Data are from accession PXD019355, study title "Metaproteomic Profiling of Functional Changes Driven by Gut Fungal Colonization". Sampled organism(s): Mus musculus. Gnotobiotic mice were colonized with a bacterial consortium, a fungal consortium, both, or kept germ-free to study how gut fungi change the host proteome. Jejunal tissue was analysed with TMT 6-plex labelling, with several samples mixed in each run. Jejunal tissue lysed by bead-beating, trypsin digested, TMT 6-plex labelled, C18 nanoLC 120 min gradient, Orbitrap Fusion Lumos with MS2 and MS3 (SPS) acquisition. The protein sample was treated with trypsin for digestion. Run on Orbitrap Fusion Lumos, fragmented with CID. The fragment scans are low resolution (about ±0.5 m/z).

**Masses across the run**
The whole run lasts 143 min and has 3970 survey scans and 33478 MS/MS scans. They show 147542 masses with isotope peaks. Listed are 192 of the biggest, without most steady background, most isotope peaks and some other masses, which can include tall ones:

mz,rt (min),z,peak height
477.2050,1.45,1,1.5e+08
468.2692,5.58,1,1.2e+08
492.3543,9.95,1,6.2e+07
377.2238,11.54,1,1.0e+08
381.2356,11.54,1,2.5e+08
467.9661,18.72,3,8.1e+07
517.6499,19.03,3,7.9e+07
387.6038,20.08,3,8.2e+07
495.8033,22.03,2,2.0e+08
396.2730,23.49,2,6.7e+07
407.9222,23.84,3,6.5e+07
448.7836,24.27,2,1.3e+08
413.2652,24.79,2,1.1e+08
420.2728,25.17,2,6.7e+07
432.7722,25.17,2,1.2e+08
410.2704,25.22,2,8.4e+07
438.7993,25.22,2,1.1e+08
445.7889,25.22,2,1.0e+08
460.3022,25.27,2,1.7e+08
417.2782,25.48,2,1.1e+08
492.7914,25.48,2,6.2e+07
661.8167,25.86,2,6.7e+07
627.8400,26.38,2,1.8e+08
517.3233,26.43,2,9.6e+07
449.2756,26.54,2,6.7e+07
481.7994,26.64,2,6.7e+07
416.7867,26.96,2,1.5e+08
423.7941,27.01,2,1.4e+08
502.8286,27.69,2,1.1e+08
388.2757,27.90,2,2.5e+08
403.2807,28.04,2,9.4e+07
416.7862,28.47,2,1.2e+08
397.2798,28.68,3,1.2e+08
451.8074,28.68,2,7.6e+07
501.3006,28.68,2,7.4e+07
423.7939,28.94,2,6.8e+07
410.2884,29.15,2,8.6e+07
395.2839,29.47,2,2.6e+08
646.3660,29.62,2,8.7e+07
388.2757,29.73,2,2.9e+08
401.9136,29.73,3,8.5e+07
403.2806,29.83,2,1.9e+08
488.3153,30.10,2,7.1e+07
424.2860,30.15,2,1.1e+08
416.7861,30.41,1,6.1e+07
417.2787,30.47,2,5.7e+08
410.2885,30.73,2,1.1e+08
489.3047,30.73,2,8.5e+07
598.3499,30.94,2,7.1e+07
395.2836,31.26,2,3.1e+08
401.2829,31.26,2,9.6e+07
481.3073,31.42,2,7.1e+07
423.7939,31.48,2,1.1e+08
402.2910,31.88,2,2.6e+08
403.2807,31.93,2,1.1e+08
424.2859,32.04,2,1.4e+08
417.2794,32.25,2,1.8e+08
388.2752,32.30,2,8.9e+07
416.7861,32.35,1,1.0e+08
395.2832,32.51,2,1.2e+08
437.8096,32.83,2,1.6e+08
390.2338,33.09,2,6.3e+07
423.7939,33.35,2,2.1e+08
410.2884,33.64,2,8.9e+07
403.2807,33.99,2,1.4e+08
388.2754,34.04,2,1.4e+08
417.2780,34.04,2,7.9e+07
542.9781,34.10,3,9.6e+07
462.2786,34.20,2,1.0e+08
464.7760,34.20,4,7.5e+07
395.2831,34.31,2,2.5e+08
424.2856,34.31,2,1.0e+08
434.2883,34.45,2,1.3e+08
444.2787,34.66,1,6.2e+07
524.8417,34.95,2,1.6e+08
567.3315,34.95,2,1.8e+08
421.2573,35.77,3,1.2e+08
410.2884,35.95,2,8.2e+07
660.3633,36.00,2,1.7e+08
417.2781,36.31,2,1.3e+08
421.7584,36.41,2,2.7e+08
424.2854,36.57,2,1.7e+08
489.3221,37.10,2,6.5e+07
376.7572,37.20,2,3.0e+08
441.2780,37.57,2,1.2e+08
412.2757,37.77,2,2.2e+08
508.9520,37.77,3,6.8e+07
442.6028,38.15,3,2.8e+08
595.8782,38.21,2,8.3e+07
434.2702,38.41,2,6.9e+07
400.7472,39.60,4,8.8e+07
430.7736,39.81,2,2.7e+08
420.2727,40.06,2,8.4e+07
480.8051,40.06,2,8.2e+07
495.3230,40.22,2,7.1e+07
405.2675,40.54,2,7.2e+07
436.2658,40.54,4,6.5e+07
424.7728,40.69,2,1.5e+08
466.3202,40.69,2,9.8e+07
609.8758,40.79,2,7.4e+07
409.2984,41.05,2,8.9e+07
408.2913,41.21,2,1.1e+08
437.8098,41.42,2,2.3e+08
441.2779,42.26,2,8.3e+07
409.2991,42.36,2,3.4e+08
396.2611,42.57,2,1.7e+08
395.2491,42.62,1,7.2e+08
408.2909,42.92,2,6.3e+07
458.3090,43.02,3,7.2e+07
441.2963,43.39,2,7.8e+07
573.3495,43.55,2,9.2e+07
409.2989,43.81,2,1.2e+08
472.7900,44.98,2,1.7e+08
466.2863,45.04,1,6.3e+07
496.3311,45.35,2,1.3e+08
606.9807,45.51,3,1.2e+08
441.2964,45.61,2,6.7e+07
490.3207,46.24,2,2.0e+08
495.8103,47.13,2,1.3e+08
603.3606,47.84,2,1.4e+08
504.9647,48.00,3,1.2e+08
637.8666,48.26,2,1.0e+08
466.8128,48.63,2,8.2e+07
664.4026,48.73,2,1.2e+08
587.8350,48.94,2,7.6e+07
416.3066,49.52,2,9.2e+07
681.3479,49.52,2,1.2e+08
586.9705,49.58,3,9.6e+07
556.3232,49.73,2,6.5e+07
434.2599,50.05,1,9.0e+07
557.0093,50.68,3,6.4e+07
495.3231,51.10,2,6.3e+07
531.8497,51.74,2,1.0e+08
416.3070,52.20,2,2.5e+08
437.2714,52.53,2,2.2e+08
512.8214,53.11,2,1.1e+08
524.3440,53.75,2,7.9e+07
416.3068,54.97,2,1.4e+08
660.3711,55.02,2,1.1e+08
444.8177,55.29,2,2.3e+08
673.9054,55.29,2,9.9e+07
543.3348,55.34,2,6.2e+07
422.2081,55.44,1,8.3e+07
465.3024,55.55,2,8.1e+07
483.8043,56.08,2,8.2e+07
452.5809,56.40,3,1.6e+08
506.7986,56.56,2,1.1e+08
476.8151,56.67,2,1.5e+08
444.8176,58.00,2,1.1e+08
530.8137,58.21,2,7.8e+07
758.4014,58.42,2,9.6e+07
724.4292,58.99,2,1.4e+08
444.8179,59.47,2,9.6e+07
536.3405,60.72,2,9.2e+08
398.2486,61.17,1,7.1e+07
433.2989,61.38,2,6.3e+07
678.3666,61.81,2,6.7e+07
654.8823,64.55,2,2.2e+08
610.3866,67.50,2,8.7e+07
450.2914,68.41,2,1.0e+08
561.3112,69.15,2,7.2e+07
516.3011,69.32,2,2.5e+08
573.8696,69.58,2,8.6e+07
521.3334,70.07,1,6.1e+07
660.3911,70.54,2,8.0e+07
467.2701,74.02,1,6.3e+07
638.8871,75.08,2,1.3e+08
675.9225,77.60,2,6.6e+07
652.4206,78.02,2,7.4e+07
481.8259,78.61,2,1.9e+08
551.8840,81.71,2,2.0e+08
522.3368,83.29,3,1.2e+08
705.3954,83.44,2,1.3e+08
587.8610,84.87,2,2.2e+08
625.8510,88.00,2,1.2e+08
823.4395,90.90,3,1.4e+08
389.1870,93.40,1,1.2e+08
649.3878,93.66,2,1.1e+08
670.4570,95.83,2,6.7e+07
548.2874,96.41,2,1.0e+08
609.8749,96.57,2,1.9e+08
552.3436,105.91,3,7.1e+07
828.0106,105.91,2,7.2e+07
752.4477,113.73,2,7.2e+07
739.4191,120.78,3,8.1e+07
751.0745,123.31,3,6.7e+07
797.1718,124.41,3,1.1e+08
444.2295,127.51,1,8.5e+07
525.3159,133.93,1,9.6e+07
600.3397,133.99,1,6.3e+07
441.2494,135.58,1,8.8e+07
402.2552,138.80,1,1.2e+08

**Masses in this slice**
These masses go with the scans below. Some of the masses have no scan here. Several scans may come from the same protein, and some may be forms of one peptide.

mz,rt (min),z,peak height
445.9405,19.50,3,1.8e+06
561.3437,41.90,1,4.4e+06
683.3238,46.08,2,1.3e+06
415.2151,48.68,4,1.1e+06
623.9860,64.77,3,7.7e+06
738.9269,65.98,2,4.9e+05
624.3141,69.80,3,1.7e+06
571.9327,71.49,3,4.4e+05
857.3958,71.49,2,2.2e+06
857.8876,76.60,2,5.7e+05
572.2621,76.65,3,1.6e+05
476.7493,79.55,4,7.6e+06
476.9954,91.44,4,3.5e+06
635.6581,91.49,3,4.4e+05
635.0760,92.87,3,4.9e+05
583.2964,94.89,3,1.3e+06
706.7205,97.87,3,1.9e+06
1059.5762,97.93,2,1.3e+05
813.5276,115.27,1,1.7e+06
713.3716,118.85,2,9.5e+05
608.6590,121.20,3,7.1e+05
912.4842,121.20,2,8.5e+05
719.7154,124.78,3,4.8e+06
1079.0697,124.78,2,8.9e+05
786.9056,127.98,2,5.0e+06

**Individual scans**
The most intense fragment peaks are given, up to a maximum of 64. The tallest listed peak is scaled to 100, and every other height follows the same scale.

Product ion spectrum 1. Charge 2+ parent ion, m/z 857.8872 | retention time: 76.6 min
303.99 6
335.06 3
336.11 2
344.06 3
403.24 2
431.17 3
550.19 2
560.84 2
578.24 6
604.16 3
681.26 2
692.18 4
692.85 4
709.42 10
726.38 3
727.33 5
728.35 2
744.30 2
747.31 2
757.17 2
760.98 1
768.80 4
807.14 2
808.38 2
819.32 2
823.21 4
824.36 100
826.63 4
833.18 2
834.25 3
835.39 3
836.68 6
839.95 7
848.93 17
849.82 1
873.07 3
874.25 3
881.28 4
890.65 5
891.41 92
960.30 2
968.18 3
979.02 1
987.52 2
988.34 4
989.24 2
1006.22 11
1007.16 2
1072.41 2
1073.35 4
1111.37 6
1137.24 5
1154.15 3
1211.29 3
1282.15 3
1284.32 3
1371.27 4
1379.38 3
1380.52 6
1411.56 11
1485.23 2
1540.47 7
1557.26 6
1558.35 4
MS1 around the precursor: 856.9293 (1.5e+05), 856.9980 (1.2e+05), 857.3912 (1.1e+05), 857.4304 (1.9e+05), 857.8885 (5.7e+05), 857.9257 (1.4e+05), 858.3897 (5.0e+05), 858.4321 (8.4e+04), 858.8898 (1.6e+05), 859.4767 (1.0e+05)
Assigned peaks:
- y2, 303.99
- y7, 834.25
- y8, 891.41
- y9, 1006.22
- y11, 1284.32
- b1, 344.06
- b2, 431.17
- b3, 578.24
- b4, 709.42
- b5, 824.36
- b6, 881.28
- b7, 968.18
- b9, 1211.29
- b11, 1411.56
- b12, 1540.47
- y8-NH3, 874.25
- y9-H2O, 988.34
- b4-NH3, 692.18
- b5-NH3, 807.14
- a3, 550.19
- a4, 681.26
- prec-H2O++, 848.93
- y9 isotope, 1007.16
Possible identities:
1. (tmt)-NSFMN(deam)GSWGAEER (confidence 99%)

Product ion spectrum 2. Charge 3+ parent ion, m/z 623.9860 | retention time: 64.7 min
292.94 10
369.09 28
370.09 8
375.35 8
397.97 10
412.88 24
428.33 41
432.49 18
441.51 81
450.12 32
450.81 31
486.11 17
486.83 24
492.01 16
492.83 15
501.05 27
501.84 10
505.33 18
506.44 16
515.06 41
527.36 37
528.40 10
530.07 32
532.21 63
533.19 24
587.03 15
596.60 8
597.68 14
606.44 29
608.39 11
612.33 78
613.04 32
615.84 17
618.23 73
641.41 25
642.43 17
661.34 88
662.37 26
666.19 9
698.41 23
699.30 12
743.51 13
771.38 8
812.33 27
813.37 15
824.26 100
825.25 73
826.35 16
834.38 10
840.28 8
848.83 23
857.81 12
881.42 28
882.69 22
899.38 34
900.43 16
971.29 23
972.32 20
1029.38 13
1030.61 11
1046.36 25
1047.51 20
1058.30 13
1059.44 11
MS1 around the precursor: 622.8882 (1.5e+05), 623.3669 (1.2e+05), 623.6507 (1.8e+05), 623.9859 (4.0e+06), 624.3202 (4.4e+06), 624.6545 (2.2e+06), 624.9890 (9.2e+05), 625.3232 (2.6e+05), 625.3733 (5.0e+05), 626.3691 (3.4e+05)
Assigned peaks:
- y3, 369.09
- y4, 532.21
- y5, 661.34
- y6, 824.26
- y7, 971.29
- y7++, 486.11
- y8, 1058.30
- y8++, 530.07
- y9++, 587.03
- b2, 428.33
- b3, 527.36
- b4, 641.41
- b5, 698.41
- b6, 812.33
- b7, 899.38
- b7++, 450.12
- b8, 1046.36
- b7-H2O++, 441.51
- b13-NH3++, 840.28
- prec-H2O+++, 618.23
- y3 isotope, 370.09
- b3 isotope, 528.40
- y4 isotope, 533.19
- y5 isotope, 662.37
- b5 isotope, 699.30
- b6 isotope, 813.37
- b7 isotope, 900.43
- b8 isotope, 1047.51
Possible identities:
1. (tmt)-VVVNGNSFYEYGHR (confidence 99%)

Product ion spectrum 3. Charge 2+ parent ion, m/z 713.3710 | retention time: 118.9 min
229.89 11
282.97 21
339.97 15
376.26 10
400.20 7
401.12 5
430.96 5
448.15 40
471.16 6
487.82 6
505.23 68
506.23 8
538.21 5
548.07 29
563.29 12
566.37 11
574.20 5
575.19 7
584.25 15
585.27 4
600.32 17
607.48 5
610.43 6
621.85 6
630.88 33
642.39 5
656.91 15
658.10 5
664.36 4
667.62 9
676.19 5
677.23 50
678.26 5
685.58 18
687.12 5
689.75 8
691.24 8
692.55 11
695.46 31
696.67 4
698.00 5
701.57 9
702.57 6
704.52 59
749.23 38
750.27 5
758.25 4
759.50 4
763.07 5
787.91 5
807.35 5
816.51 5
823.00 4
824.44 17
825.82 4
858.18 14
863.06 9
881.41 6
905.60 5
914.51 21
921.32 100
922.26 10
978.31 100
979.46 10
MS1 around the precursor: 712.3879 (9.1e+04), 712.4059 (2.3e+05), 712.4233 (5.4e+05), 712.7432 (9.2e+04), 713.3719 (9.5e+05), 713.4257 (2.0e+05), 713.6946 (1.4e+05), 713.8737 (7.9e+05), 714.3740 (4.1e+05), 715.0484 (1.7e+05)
Assigned peaks:
- y4, 448.15
- y5, 505.23
- y7, 749.23
- y8, 863.06
- b2, 400.20
- b3, 563.29
- b4, 677.23
- b6, 921.32
- b7, 978.31
- prec-H2O++, 704.52
- y5 isotope, 506.23
- b4 isotope, 678.26
- y7 isotope, 750.27
- b6 isotope, 922.26
- b7 isotope, 979.46
Possible identities:
1. (tmt)-VAYNPFGPGQF (confidence 98%)

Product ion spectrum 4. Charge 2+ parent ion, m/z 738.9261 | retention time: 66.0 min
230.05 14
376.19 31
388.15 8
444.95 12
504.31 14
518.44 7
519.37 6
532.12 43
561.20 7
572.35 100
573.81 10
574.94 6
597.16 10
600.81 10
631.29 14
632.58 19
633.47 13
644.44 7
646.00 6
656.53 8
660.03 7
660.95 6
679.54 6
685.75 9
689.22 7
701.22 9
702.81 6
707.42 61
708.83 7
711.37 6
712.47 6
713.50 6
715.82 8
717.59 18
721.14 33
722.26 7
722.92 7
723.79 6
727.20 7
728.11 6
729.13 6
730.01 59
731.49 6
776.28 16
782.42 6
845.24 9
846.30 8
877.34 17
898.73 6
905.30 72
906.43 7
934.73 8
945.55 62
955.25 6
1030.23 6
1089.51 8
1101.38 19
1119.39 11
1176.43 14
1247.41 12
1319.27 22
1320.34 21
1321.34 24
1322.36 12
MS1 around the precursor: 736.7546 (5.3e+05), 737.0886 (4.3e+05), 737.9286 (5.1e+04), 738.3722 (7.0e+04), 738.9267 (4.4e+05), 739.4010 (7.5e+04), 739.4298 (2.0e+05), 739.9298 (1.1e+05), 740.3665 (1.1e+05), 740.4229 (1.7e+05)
Assigned peaks:
- y1, 376.19
- y3, 572.35
- y4, 701.22
- y6, 945.55
- y8, 1089.51
- y9, 1176.43
- b2, 388.15
- b3, 444.95
- b4, 532.12
- b6, 776.28
- b7, 905.30
- b9, 1101.38
- a4, 504.31
- a7, 877.34
- prec-H2O++, 730.01
- b7 isotope, 906.43
Possible identities:
1. (tmt)-ASGSPFEPVK(tmt) (confidence 99%)

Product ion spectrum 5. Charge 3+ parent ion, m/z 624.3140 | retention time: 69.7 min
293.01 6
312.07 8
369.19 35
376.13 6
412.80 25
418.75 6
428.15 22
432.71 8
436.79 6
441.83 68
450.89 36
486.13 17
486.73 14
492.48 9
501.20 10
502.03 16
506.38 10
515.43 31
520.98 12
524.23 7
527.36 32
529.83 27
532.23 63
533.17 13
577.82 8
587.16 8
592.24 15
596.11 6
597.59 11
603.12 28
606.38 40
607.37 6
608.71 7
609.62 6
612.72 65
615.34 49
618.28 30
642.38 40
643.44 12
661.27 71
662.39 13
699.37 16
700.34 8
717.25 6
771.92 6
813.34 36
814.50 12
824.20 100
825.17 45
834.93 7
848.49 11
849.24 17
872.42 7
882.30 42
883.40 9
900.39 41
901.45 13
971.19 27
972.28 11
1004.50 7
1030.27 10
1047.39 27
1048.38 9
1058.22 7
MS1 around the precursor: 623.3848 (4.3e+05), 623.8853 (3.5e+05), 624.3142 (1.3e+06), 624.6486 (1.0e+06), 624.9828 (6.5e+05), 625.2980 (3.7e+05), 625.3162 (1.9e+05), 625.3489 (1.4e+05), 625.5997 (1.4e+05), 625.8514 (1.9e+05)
Relative to scan 2, the neutral mass is about 0.98 Da heavier. Recurring here: that scan's y4, y5, y6, y7, y7++, y8, y8++ and y9++.
Assigned peaks:
- y2, 312.07
- y3, 369.19
- y4, 532.23
- y5, 661.27
- y6, 824.20
- y6++, 412.80
- y7, 971.19
- y7++, 486.13
- y8, 1058.22
- y8++, 529.83
- y9++, 587.16
- y10++, 615.34
- b2, 428.15
- b3, 527.36
- b4, 642.38
- b5, 699.37
- b6, 813.34
- b7, 900.39
- b7++, 450.89
- b8, 1047.39
- b8++, 524.23
- b13++, 849.24
- y9-H2O++, 577.82
- b7-H2O++, 441.83
- prec-H2O+++, 618.28
- y4 isotope, 533.17
- b4 isotope, 643.44
- y5 isotope, 662.39
- b5 isotope, 700.34
- b6 isotope, 814.50
- y6 isotope, 825.17
- b7 isotope, 901.45
- y7 isotope, 972.28
- b8 isotope, 1048.38
Possible identities:
1. (tmt)-VVVN(deam)GNSFYEYGHR (confidence 99%)

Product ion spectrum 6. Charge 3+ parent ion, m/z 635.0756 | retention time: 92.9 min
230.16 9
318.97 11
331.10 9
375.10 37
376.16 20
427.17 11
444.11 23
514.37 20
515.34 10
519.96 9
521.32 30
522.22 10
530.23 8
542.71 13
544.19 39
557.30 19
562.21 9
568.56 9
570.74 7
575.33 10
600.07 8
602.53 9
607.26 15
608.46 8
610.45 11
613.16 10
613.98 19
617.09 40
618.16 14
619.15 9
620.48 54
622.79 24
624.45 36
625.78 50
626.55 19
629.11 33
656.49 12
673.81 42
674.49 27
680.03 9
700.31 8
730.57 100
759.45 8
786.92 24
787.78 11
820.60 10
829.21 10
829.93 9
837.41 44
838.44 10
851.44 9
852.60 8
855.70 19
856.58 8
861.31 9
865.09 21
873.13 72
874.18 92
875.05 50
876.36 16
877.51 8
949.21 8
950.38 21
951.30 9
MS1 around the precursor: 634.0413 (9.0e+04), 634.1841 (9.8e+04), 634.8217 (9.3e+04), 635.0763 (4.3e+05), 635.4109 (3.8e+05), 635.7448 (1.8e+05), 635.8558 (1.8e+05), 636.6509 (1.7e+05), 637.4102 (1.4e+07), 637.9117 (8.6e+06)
Assigned peaks:
- y6, 656.49
- y8, 876.36
- y9++, 617.09
- y12++, 786.92
- b1, 331.10
- b5++, 514.37
- b6++, 542.71
- b7++, 624.45
- b12++, 865.09
- b11-H2O++, 820.60
- y4 or b2, 444.11
- y5 or b3, 557.30
- y10++ or b8++, 673.81
- y11++ or b9++, 730.57
- prec-H2O+++, 629.11
- y8 isotope, 877.51
Possible identities:
1. (tmt)-TIIIK(tmt)GYVLPTAR (confidence 99%)

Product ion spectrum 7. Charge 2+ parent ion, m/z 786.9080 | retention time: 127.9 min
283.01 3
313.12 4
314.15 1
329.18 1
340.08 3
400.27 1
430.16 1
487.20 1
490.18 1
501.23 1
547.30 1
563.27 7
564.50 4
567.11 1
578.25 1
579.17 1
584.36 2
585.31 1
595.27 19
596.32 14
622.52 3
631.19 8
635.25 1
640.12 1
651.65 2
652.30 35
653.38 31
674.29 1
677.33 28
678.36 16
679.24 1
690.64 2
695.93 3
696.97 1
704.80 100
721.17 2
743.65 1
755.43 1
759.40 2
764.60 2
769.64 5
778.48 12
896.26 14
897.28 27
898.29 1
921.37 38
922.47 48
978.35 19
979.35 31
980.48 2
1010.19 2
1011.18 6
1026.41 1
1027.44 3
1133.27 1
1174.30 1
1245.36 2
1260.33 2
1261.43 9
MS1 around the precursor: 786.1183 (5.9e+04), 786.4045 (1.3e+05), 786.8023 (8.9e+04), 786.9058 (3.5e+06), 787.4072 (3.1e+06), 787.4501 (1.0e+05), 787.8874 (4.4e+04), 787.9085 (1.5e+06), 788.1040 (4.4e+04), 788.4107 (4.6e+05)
Against scan 3, this peptide measures about 147.07 Da heavier. The peaks in common include scan 3's b3, b4, b6 and b7. Shifted by that mass: scan 3's y4 to 595.27 (y5 here), y5 to 652.30 (y6 here), y7 to 896.26 (y8 here).
Assigned peaks:
- y2, 313.12
- y5, 595.27
- y6, 652.30
- y8, 896.26
- b3, 563.27
- b4, 677.33
- b6, 921.37
- b7, 978.35
- b4 isotope, 678.36
Possible identities:
1. (tmt)-VAYNPFGPGQFF (confidence 99%)

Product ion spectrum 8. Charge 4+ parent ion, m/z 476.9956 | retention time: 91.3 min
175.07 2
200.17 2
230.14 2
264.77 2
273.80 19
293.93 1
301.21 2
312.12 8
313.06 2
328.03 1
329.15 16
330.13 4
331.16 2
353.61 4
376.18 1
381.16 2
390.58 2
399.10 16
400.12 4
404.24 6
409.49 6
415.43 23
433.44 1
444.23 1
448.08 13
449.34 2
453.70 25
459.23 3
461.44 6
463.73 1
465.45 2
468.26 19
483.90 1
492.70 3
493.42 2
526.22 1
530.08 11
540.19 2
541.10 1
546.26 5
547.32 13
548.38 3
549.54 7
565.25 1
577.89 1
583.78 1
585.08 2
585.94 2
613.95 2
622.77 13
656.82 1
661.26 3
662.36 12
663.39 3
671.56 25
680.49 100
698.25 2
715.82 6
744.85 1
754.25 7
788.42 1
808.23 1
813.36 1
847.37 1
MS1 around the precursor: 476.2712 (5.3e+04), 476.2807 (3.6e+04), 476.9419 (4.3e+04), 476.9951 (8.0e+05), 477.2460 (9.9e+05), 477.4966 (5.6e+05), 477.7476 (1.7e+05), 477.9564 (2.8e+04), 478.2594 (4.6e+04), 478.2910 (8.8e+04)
Assigned peaks:
- y1, 175.07
- y2, 312.12
- y3, 399.10
- y4, 546.26
- y4++, 273.80
- y5, 661.26
- y7++, 461.44
- y8++, 530.08
- y10+++, 415.43
- y11+++, 453.70
- b1, 329.15
- b3, 547.32
- b4, 662.36
- b7++, 492.70
- b10++, 680.49
- a1, 301.21
- b9++ or y10++, 622.77
- b10-H2O++ or y11-NH3++, 671.56
- y3 isotope, 400.12
- b3 isotope, 548.38
- b4 isotope, 663.39
Possible identities:
1. (tmt)-VFAN(deam)GQHLFDFSHR (confidence 98%)

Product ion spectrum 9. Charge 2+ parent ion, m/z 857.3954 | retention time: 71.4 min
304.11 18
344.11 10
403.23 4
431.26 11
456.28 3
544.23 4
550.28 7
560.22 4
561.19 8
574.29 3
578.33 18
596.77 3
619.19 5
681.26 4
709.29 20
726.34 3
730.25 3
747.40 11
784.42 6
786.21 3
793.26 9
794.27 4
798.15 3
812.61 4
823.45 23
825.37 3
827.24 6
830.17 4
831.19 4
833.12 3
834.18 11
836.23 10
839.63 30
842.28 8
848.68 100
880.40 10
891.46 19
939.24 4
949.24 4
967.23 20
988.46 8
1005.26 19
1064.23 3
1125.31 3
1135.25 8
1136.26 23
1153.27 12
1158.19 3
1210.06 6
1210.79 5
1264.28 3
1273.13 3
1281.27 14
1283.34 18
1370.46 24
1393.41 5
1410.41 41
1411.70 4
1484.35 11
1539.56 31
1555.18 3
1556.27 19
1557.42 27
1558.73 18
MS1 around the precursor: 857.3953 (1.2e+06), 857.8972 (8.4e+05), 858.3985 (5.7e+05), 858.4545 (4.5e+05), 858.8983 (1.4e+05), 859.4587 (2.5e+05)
Relative to scan 1, the neutral mass is about 0.98 Da lighter. Shared peaks include scan 1's b1, b2, b3, b4, y2, y7 and y8.
Assigned peaks:
- y2, 304.11
- y6, 747.40
- y7, 834.18
- y8, 891.46
- y9, 1005.26
- y10, 1136.26
- y11, 1283.34
- y12, 1370.46
- b1, 344.11
- b2, 431.26
- b3, 578.33
- b4, 709.29
- b5, 823.45
- b6, 880.40
- b7, 967.23
- b8, 1153.27
- b10, 1281.27
- b11, 1410.41
- b12, 1539.56
- y5-NH3, 544.23
- y6-NH3, 730.25
- b3-H2O, 560.22
- b7-H2O, 949.24
- b11-NH3, 1393.41
- a2, 403.23
- a3, 550.28
- a4, 681.26
- y5 or b3-NH3, 561.19
- prec-H2O++, 848.68
Possible identities:
1. (tmt)-NSFMNGSWGAEER (confidence 99%)

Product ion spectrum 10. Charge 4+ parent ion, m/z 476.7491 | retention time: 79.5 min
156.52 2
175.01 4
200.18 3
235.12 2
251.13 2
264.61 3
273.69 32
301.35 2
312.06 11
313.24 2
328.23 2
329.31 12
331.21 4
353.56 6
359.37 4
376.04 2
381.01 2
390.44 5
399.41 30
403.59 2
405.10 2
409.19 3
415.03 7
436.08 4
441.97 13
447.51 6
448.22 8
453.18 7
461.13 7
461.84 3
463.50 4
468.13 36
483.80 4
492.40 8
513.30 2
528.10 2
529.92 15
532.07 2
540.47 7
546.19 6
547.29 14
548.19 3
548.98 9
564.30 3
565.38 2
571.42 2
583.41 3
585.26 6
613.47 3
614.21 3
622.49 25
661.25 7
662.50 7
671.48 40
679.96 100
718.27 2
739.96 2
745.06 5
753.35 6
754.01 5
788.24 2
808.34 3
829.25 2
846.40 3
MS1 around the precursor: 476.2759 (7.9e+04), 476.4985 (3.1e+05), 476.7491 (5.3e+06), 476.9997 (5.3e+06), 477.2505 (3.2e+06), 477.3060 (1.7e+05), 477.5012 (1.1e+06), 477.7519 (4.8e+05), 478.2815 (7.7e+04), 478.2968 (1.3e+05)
Compared with scan 8, this peptide measures about 0.99 Da lighter. The peaks in common include that scan's b7++, y1, y2, y3, y4, y4++, y7++ and y8++.
Assigned peaks:
- y1, 175.01
- y2, 312.06
- y3, 399.41
- y4, 546.19
- y4++, 273.69
- y6, 808.34
- y7++, 461.13
- y8++, 529.92
- b1, 329.31
- b3, 547.29
- b6, 846.40
- b7++, 492.40
- b8++, 548.98
- b10++, 679.96
- b11++, 753.35
- a2, 448.22
- y10++ or b9++, 622.49
- b3 isotope, 548.19
Possible identities:
1. (tmt)-VFANGQHLFDFSHR (confidence 99%)

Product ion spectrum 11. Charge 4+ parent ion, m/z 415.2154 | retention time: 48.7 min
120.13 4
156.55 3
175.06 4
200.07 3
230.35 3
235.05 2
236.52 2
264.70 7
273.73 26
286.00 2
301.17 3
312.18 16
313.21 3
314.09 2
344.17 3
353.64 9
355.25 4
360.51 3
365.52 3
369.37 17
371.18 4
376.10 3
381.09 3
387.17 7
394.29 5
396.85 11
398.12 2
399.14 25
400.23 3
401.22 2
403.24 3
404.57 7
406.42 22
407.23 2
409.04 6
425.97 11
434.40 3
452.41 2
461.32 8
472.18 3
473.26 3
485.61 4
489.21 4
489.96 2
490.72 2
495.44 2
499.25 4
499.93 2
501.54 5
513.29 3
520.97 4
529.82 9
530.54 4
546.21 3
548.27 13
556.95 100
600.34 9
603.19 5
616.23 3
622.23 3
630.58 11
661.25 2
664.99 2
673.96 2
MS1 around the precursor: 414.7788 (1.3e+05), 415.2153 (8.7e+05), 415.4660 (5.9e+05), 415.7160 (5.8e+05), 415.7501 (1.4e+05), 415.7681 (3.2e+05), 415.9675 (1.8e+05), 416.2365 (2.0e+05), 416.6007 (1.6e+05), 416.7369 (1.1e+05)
Compared with scan 10, this peptide measures about 246.13 Da lighter. Recurring here: that scan's y1, y2, y3, y4, y4++, y7++ and y8++. Shifted by that mass, divided by the ion's charge: scan 10's b3 to 301.17 (b1 here), b6 to 600.34 (b4 here), b7++ to 369.37 (b5++ here), b8++ to 425.97 (b6++ here), b10++ to 556.95 (b8++ here).
Assigned peaks:
- y1, 175.06
- y2, 312.18
- y3, 399.14
- y4, 546.21
- y4++, 273.73
- y5, 661.25
- y7++, 461.32
- y8++, 529.82
- y8+++, 353.64
- b1, 301.17
- b3, 472.18
- b4, 600.34
- b5++, 369.37
- b6++, 425.97
- b8++, 556.95
- b9++, 630.58
- b8-NH3++ or b8-H2O++, 548.27
- immonium F, 120.13
- y3 isotope, 400.23
Possible identities:
1. (tmt)-ANGQHLFDFSHR (confidence 99%)

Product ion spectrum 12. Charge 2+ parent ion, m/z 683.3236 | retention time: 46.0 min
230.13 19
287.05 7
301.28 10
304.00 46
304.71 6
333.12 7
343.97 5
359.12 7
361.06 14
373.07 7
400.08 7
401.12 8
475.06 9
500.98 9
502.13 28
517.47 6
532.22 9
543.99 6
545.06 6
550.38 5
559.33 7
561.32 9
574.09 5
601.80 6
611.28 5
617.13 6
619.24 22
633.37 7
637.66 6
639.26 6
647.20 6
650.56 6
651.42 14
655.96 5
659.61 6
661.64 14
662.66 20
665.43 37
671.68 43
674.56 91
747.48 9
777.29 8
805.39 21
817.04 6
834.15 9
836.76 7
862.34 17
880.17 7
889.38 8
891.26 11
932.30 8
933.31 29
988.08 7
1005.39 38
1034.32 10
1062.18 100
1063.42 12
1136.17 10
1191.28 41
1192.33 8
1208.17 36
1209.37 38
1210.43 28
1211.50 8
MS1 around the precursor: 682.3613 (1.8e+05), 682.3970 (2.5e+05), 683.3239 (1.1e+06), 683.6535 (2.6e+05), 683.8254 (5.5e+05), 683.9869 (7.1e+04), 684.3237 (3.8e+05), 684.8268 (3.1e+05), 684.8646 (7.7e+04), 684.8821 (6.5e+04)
Relative to scan 9, the neutral mass is about 348.14 Da lighter. Recurring here: scan 9's y2, y7, y8 and y9. Moved by the same mass: scan 9's b4 to 361.06 (b1 here), b5 to 475.06 (b2 here), b6 to 532.22 (b3 here), b7 to 619.24 (b4 here), b8 to 805.39 (b5 here).
Assigned peaks:
- y2, 304.00
- y5, 561.32
- y7, 834.15
- y8, 891.26
- y9, 1005.39
- b1, 361.06
- b2, 475.06
- b3, 532.22
- b4, 619.24
- b5, 805.39
- b6, 862.34
- b7, 933.31
- b8, 1062.18
- b9, 1191.28
- y2-NH3, 287.05
- y5-NH3, 543.99
- a1, 333.12
- a5, 777.29
- a8, 1034.32
- prec-H2O++, 674.56
- b9 isotope, 1192.33
Possible identities:
1. (tmt)-MNGSWGAEER (confidence 99%)

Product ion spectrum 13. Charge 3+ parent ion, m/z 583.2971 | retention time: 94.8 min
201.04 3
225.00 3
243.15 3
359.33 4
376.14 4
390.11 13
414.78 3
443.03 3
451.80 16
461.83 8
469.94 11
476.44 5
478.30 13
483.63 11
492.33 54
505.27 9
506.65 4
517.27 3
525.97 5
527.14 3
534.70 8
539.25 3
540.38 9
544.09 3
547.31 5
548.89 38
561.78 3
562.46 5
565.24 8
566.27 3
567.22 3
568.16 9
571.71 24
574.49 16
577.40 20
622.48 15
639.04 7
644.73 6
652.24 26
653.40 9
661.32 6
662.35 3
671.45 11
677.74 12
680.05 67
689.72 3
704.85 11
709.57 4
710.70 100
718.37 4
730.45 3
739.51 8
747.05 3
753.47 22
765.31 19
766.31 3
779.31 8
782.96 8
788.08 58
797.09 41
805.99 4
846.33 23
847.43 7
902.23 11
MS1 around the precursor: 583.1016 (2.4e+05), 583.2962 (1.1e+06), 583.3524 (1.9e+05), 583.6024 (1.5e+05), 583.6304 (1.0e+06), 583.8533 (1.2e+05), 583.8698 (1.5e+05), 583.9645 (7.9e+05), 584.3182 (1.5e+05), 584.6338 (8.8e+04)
Compared with scan 10, the neutral mass is about 156.10 Da lighter. Shared peaks include scan 10's b3, b6, b7++, b8++, b10++ and b11++. Shifted by that mass, divided by the ion's charge: scan 10's y3 to 243.15 (y2 here), y4 to 390.11 (y3 here), y6 to 652.24 (y5 here), y8++ to 451.80 (y7++ here).
Assigned peaks:
- y2, 243.15
- y3, 390.11
- y4, 505.27
- y5, 652.24
- y6, 765.31
- y7, 902.23
- y7++, 451.80
- y12++, 710.70
- b2, 476.44
- b3, 547.31
- b4, 661.32
- b5, 718.37
- b6, 846.33
- b7++, 492.33
- b8++, 548.89
- b9++, 622.48
- b10++, 680.05
- b11++, 753.47
- b12++, 797.09
- y2-H2O, 225.00
- b12-H2O++, 788.08
- prec-H2O+++, 577.40
- y5 isotope, 653.40
- b4 isotope, 662.35
- y6 isotope, 766.31
- b6 isotope, 847.43
Possible identities:
1. (tmt)-VFANGQHLFDFSH (confidence 99%)

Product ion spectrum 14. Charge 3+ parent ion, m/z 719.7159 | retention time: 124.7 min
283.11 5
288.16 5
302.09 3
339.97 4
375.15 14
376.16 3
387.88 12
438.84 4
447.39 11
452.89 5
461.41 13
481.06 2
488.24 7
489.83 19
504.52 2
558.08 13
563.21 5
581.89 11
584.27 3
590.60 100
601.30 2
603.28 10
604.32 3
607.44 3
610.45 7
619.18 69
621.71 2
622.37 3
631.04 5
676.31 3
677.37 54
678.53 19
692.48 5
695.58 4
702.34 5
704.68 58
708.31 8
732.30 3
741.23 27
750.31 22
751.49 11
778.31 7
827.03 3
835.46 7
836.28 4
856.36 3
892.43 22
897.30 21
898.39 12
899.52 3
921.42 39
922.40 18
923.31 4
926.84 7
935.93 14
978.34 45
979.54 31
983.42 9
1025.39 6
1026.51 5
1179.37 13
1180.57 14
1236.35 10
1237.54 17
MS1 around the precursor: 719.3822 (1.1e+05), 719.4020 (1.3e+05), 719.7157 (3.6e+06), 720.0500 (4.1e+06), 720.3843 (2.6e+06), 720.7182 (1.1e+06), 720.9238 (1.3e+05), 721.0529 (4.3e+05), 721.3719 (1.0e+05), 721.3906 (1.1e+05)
Compared with scan 7, this peptide measures about 584.32 Da heavier. The peaks in common include that scan's b3, b4, b6 and b7. Shifted by that mass: scan 7's y2 to 897.30 (y7 here), y5 to 1179.37 (y10 here), y6 to 1236.35 (y11 here).
Assigned peaks:
- y2, 288.16
- y3, 375.15
- y4, 488.24
- y5, 603.28
- y5++, 302.09
- y6, 750.31
- y7, 897.30
- y8, 1025.39
- y10, 1179.37
- y10++, 590.60
- y11, 1236.35
- y11++, 619.18
- y12++, 692.48
- y13++, 741.23
- b3, 563.21
- b4, 677.37
- b5++, 387.88
- b6, 921.42
- b6++, 461.41
- b7, 978.34
- b7++, 489.83
- b10++, 631.04
- b11++, 704.68
- b13++, 835.46
- b14++, 892.43
- b15++, 935.93
- y3 isotope, 376.16
- y5 isotope, 604.32
- b4 isotope, 678.53
- y6 isotope, 751.49
- y7 isotope, 898.39
- b6 isotope, 922.40
Possible identities:
1. (tmt)-VAYNPFGPGQFFDLSIR (confidence 99%)

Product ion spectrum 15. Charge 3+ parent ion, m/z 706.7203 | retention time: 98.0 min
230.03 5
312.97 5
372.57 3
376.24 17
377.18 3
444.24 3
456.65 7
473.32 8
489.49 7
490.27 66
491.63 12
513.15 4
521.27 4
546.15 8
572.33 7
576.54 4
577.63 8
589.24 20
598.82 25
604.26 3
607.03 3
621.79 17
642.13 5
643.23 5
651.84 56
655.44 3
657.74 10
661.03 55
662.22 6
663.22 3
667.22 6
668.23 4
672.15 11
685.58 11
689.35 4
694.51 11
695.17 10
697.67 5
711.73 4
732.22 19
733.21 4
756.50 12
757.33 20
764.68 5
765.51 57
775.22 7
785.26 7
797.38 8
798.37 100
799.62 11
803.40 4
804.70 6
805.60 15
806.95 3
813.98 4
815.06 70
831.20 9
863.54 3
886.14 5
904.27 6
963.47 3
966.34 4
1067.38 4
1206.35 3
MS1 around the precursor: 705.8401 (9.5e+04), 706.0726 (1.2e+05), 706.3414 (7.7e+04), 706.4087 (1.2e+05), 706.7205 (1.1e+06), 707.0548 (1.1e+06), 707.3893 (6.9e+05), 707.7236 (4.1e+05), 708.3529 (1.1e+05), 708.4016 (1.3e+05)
Assigned peaks:
- y1, 376.24
- y2, 490.27
- y3, 589.24
- y10++, 661.03
- b5, 685.58
- b6, 798.37
- b11++, 672.15
- b13++, 765.51
- b14++, 815.06
- y2-NH3, 473.32
- y3-NH3, 572.33
- y5-H2O, 757.33
- y10-H2O++, 651.84
- b10-H2O++, 598.82
- b13-H2O++, 756.50
- y1 isotope, 377.18
Possible identities:
1. (tmt)-AAPESIPATFEDAVNK(tmt) (confidence 99%)

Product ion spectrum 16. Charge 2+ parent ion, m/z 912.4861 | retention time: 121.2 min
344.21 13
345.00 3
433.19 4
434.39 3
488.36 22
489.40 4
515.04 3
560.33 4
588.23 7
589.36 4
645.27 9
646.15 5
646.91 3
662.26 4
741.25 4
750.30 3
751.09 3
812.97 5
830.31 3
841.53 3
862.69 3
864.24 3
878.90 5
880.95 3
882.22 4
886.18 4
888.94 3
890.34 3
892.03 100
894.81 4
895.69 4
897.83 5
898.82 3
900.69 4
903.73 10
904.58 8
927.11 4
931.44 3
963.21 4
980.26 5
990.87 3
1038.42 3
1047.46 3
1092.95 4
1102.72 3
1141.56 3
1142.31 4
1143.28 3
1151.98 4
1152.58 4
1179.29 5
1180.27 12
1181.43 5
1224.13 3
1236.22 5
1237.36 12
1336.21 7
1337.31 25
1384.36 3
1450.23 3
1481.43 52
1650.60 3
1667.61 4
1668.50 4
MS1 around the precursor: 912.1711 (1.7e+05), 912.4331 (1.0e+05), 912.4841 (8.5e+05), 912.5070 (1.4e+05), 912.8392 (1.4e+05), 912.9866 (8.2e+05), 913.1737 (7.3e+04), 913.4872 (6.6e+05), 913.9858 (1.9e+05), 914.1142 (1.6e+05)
Against scan 14, the neutral mass is about 333.17 Da lighter. The peaks in common include scan 14's y4 and y6. Shifted by that mass: scan 14's b4 to 344.21 (b1 here), b6 to 588.23 (b3 here), b7 to 645.27 (b4 here).
Assigned peaks:
- y4, 488.36
- y6, 750.30
- b1, 344.21
- b3, 588.23
- b4, 645.27
- a3, 560.33
- prec-H2O++, 903.73
- y4 isotope, 489.40
- b4 isotope, 646.15
Possible identities:
1. (tmt)-NPFGPGQFFDLSIR (confidence 99%)

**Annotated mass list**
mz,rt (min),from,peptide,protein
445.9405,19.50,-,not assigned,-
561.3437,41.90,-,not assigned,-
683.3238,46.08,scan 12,(tmt)-MNGSWGAEER,Lgals4
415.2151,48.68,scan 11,(tmt)-ANGQHLFDFSHR,Lgals4
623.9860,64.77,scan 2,(tmt)-VVVNGNSFYEYGHR,Lgals4
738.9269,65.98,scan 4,(tmt)-ASGSPFEPVK(tmt),Me2
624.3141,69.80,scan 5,(tmt)-VVVN(deam)GNSFYEYGHR,Lgals4
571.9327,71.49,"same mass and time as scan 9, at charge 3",(tmt)-NSFMNGSWGAEER,Lgals4
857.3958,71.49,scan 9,(tmt)-NSFMNGSWGAEER,Lgals4
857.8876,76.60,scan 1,(tmt)-NSFMN(deam)GSWGAEER,Lgals4
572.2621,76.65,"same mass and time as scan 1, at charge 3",(tmt)-NSFMN(deam)GSWGAEER,Lgals4
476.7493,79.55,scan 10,(tmt)-VFANGQHLFDFSHR,Lgals4
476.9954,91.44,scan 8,(tmt)-VFAN(deam)GQHLFDFSHR,Lgals4
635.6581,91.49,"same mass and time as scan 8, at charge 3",(tmt)-VFAN(deam)GQHLFDFSHR,Lgals4
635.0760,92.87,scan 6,(tmt)-TIIIK(tmt)GYVLPTAR,Lgals4
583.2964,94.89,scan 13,(tmt)-VFANGQHLFDFSH,Lgals4
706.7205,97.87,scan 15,(tmt)-AAPESIPATFEDAVNK(tmt),Me2
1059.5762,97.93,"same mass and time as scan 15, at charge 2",(tmt)-AAPESIPATFEDAVNK(tmt),Me2
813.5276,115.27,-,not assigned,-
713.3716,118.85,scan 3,(tmt)-VAYNPFGPGQF,Lgals4 (or a close relative)
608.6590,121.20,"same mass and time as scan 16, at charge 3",(tmt)-NPFGPGQFFDLSIR,Lgals4 (or a close relative)
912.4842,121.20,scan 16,(tmt)-NPFGPGQFFDLSIR,Lgals4 (or a close relative)
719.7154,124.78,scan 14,(tmt)-VAYNPFGPGQFFDLSIR,Lgals4 (or a close relative)
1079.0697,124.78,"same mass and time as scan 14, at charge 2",(tmt)-VAYNPFGPGQFFDLSIR,Lgals4 (or a close relative)
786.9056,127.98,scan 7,(tmt)-VAYNPFGPGQFF,Lgals4 (or a close relative)

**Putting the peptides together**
- Scans 1, 2, 3, 5, 6, 7, 8, 9, 10, 11, 12, 13, 14 and 16: 11 peptides of Galectin-4 (Lgals4, Q8K419). These scans cover residues 114-127, 211-223, 252-264, 266-282 and 290-303 of its 326 residues. 4 of the peptides could also come from a close relative.
- Scans 4 and 15: 2 peptides of NAD-dependent malic enzyme, mitochondrial (Me2, Q99KE1). These scans cover residues 368-383 and 444-453 of its 589 residues.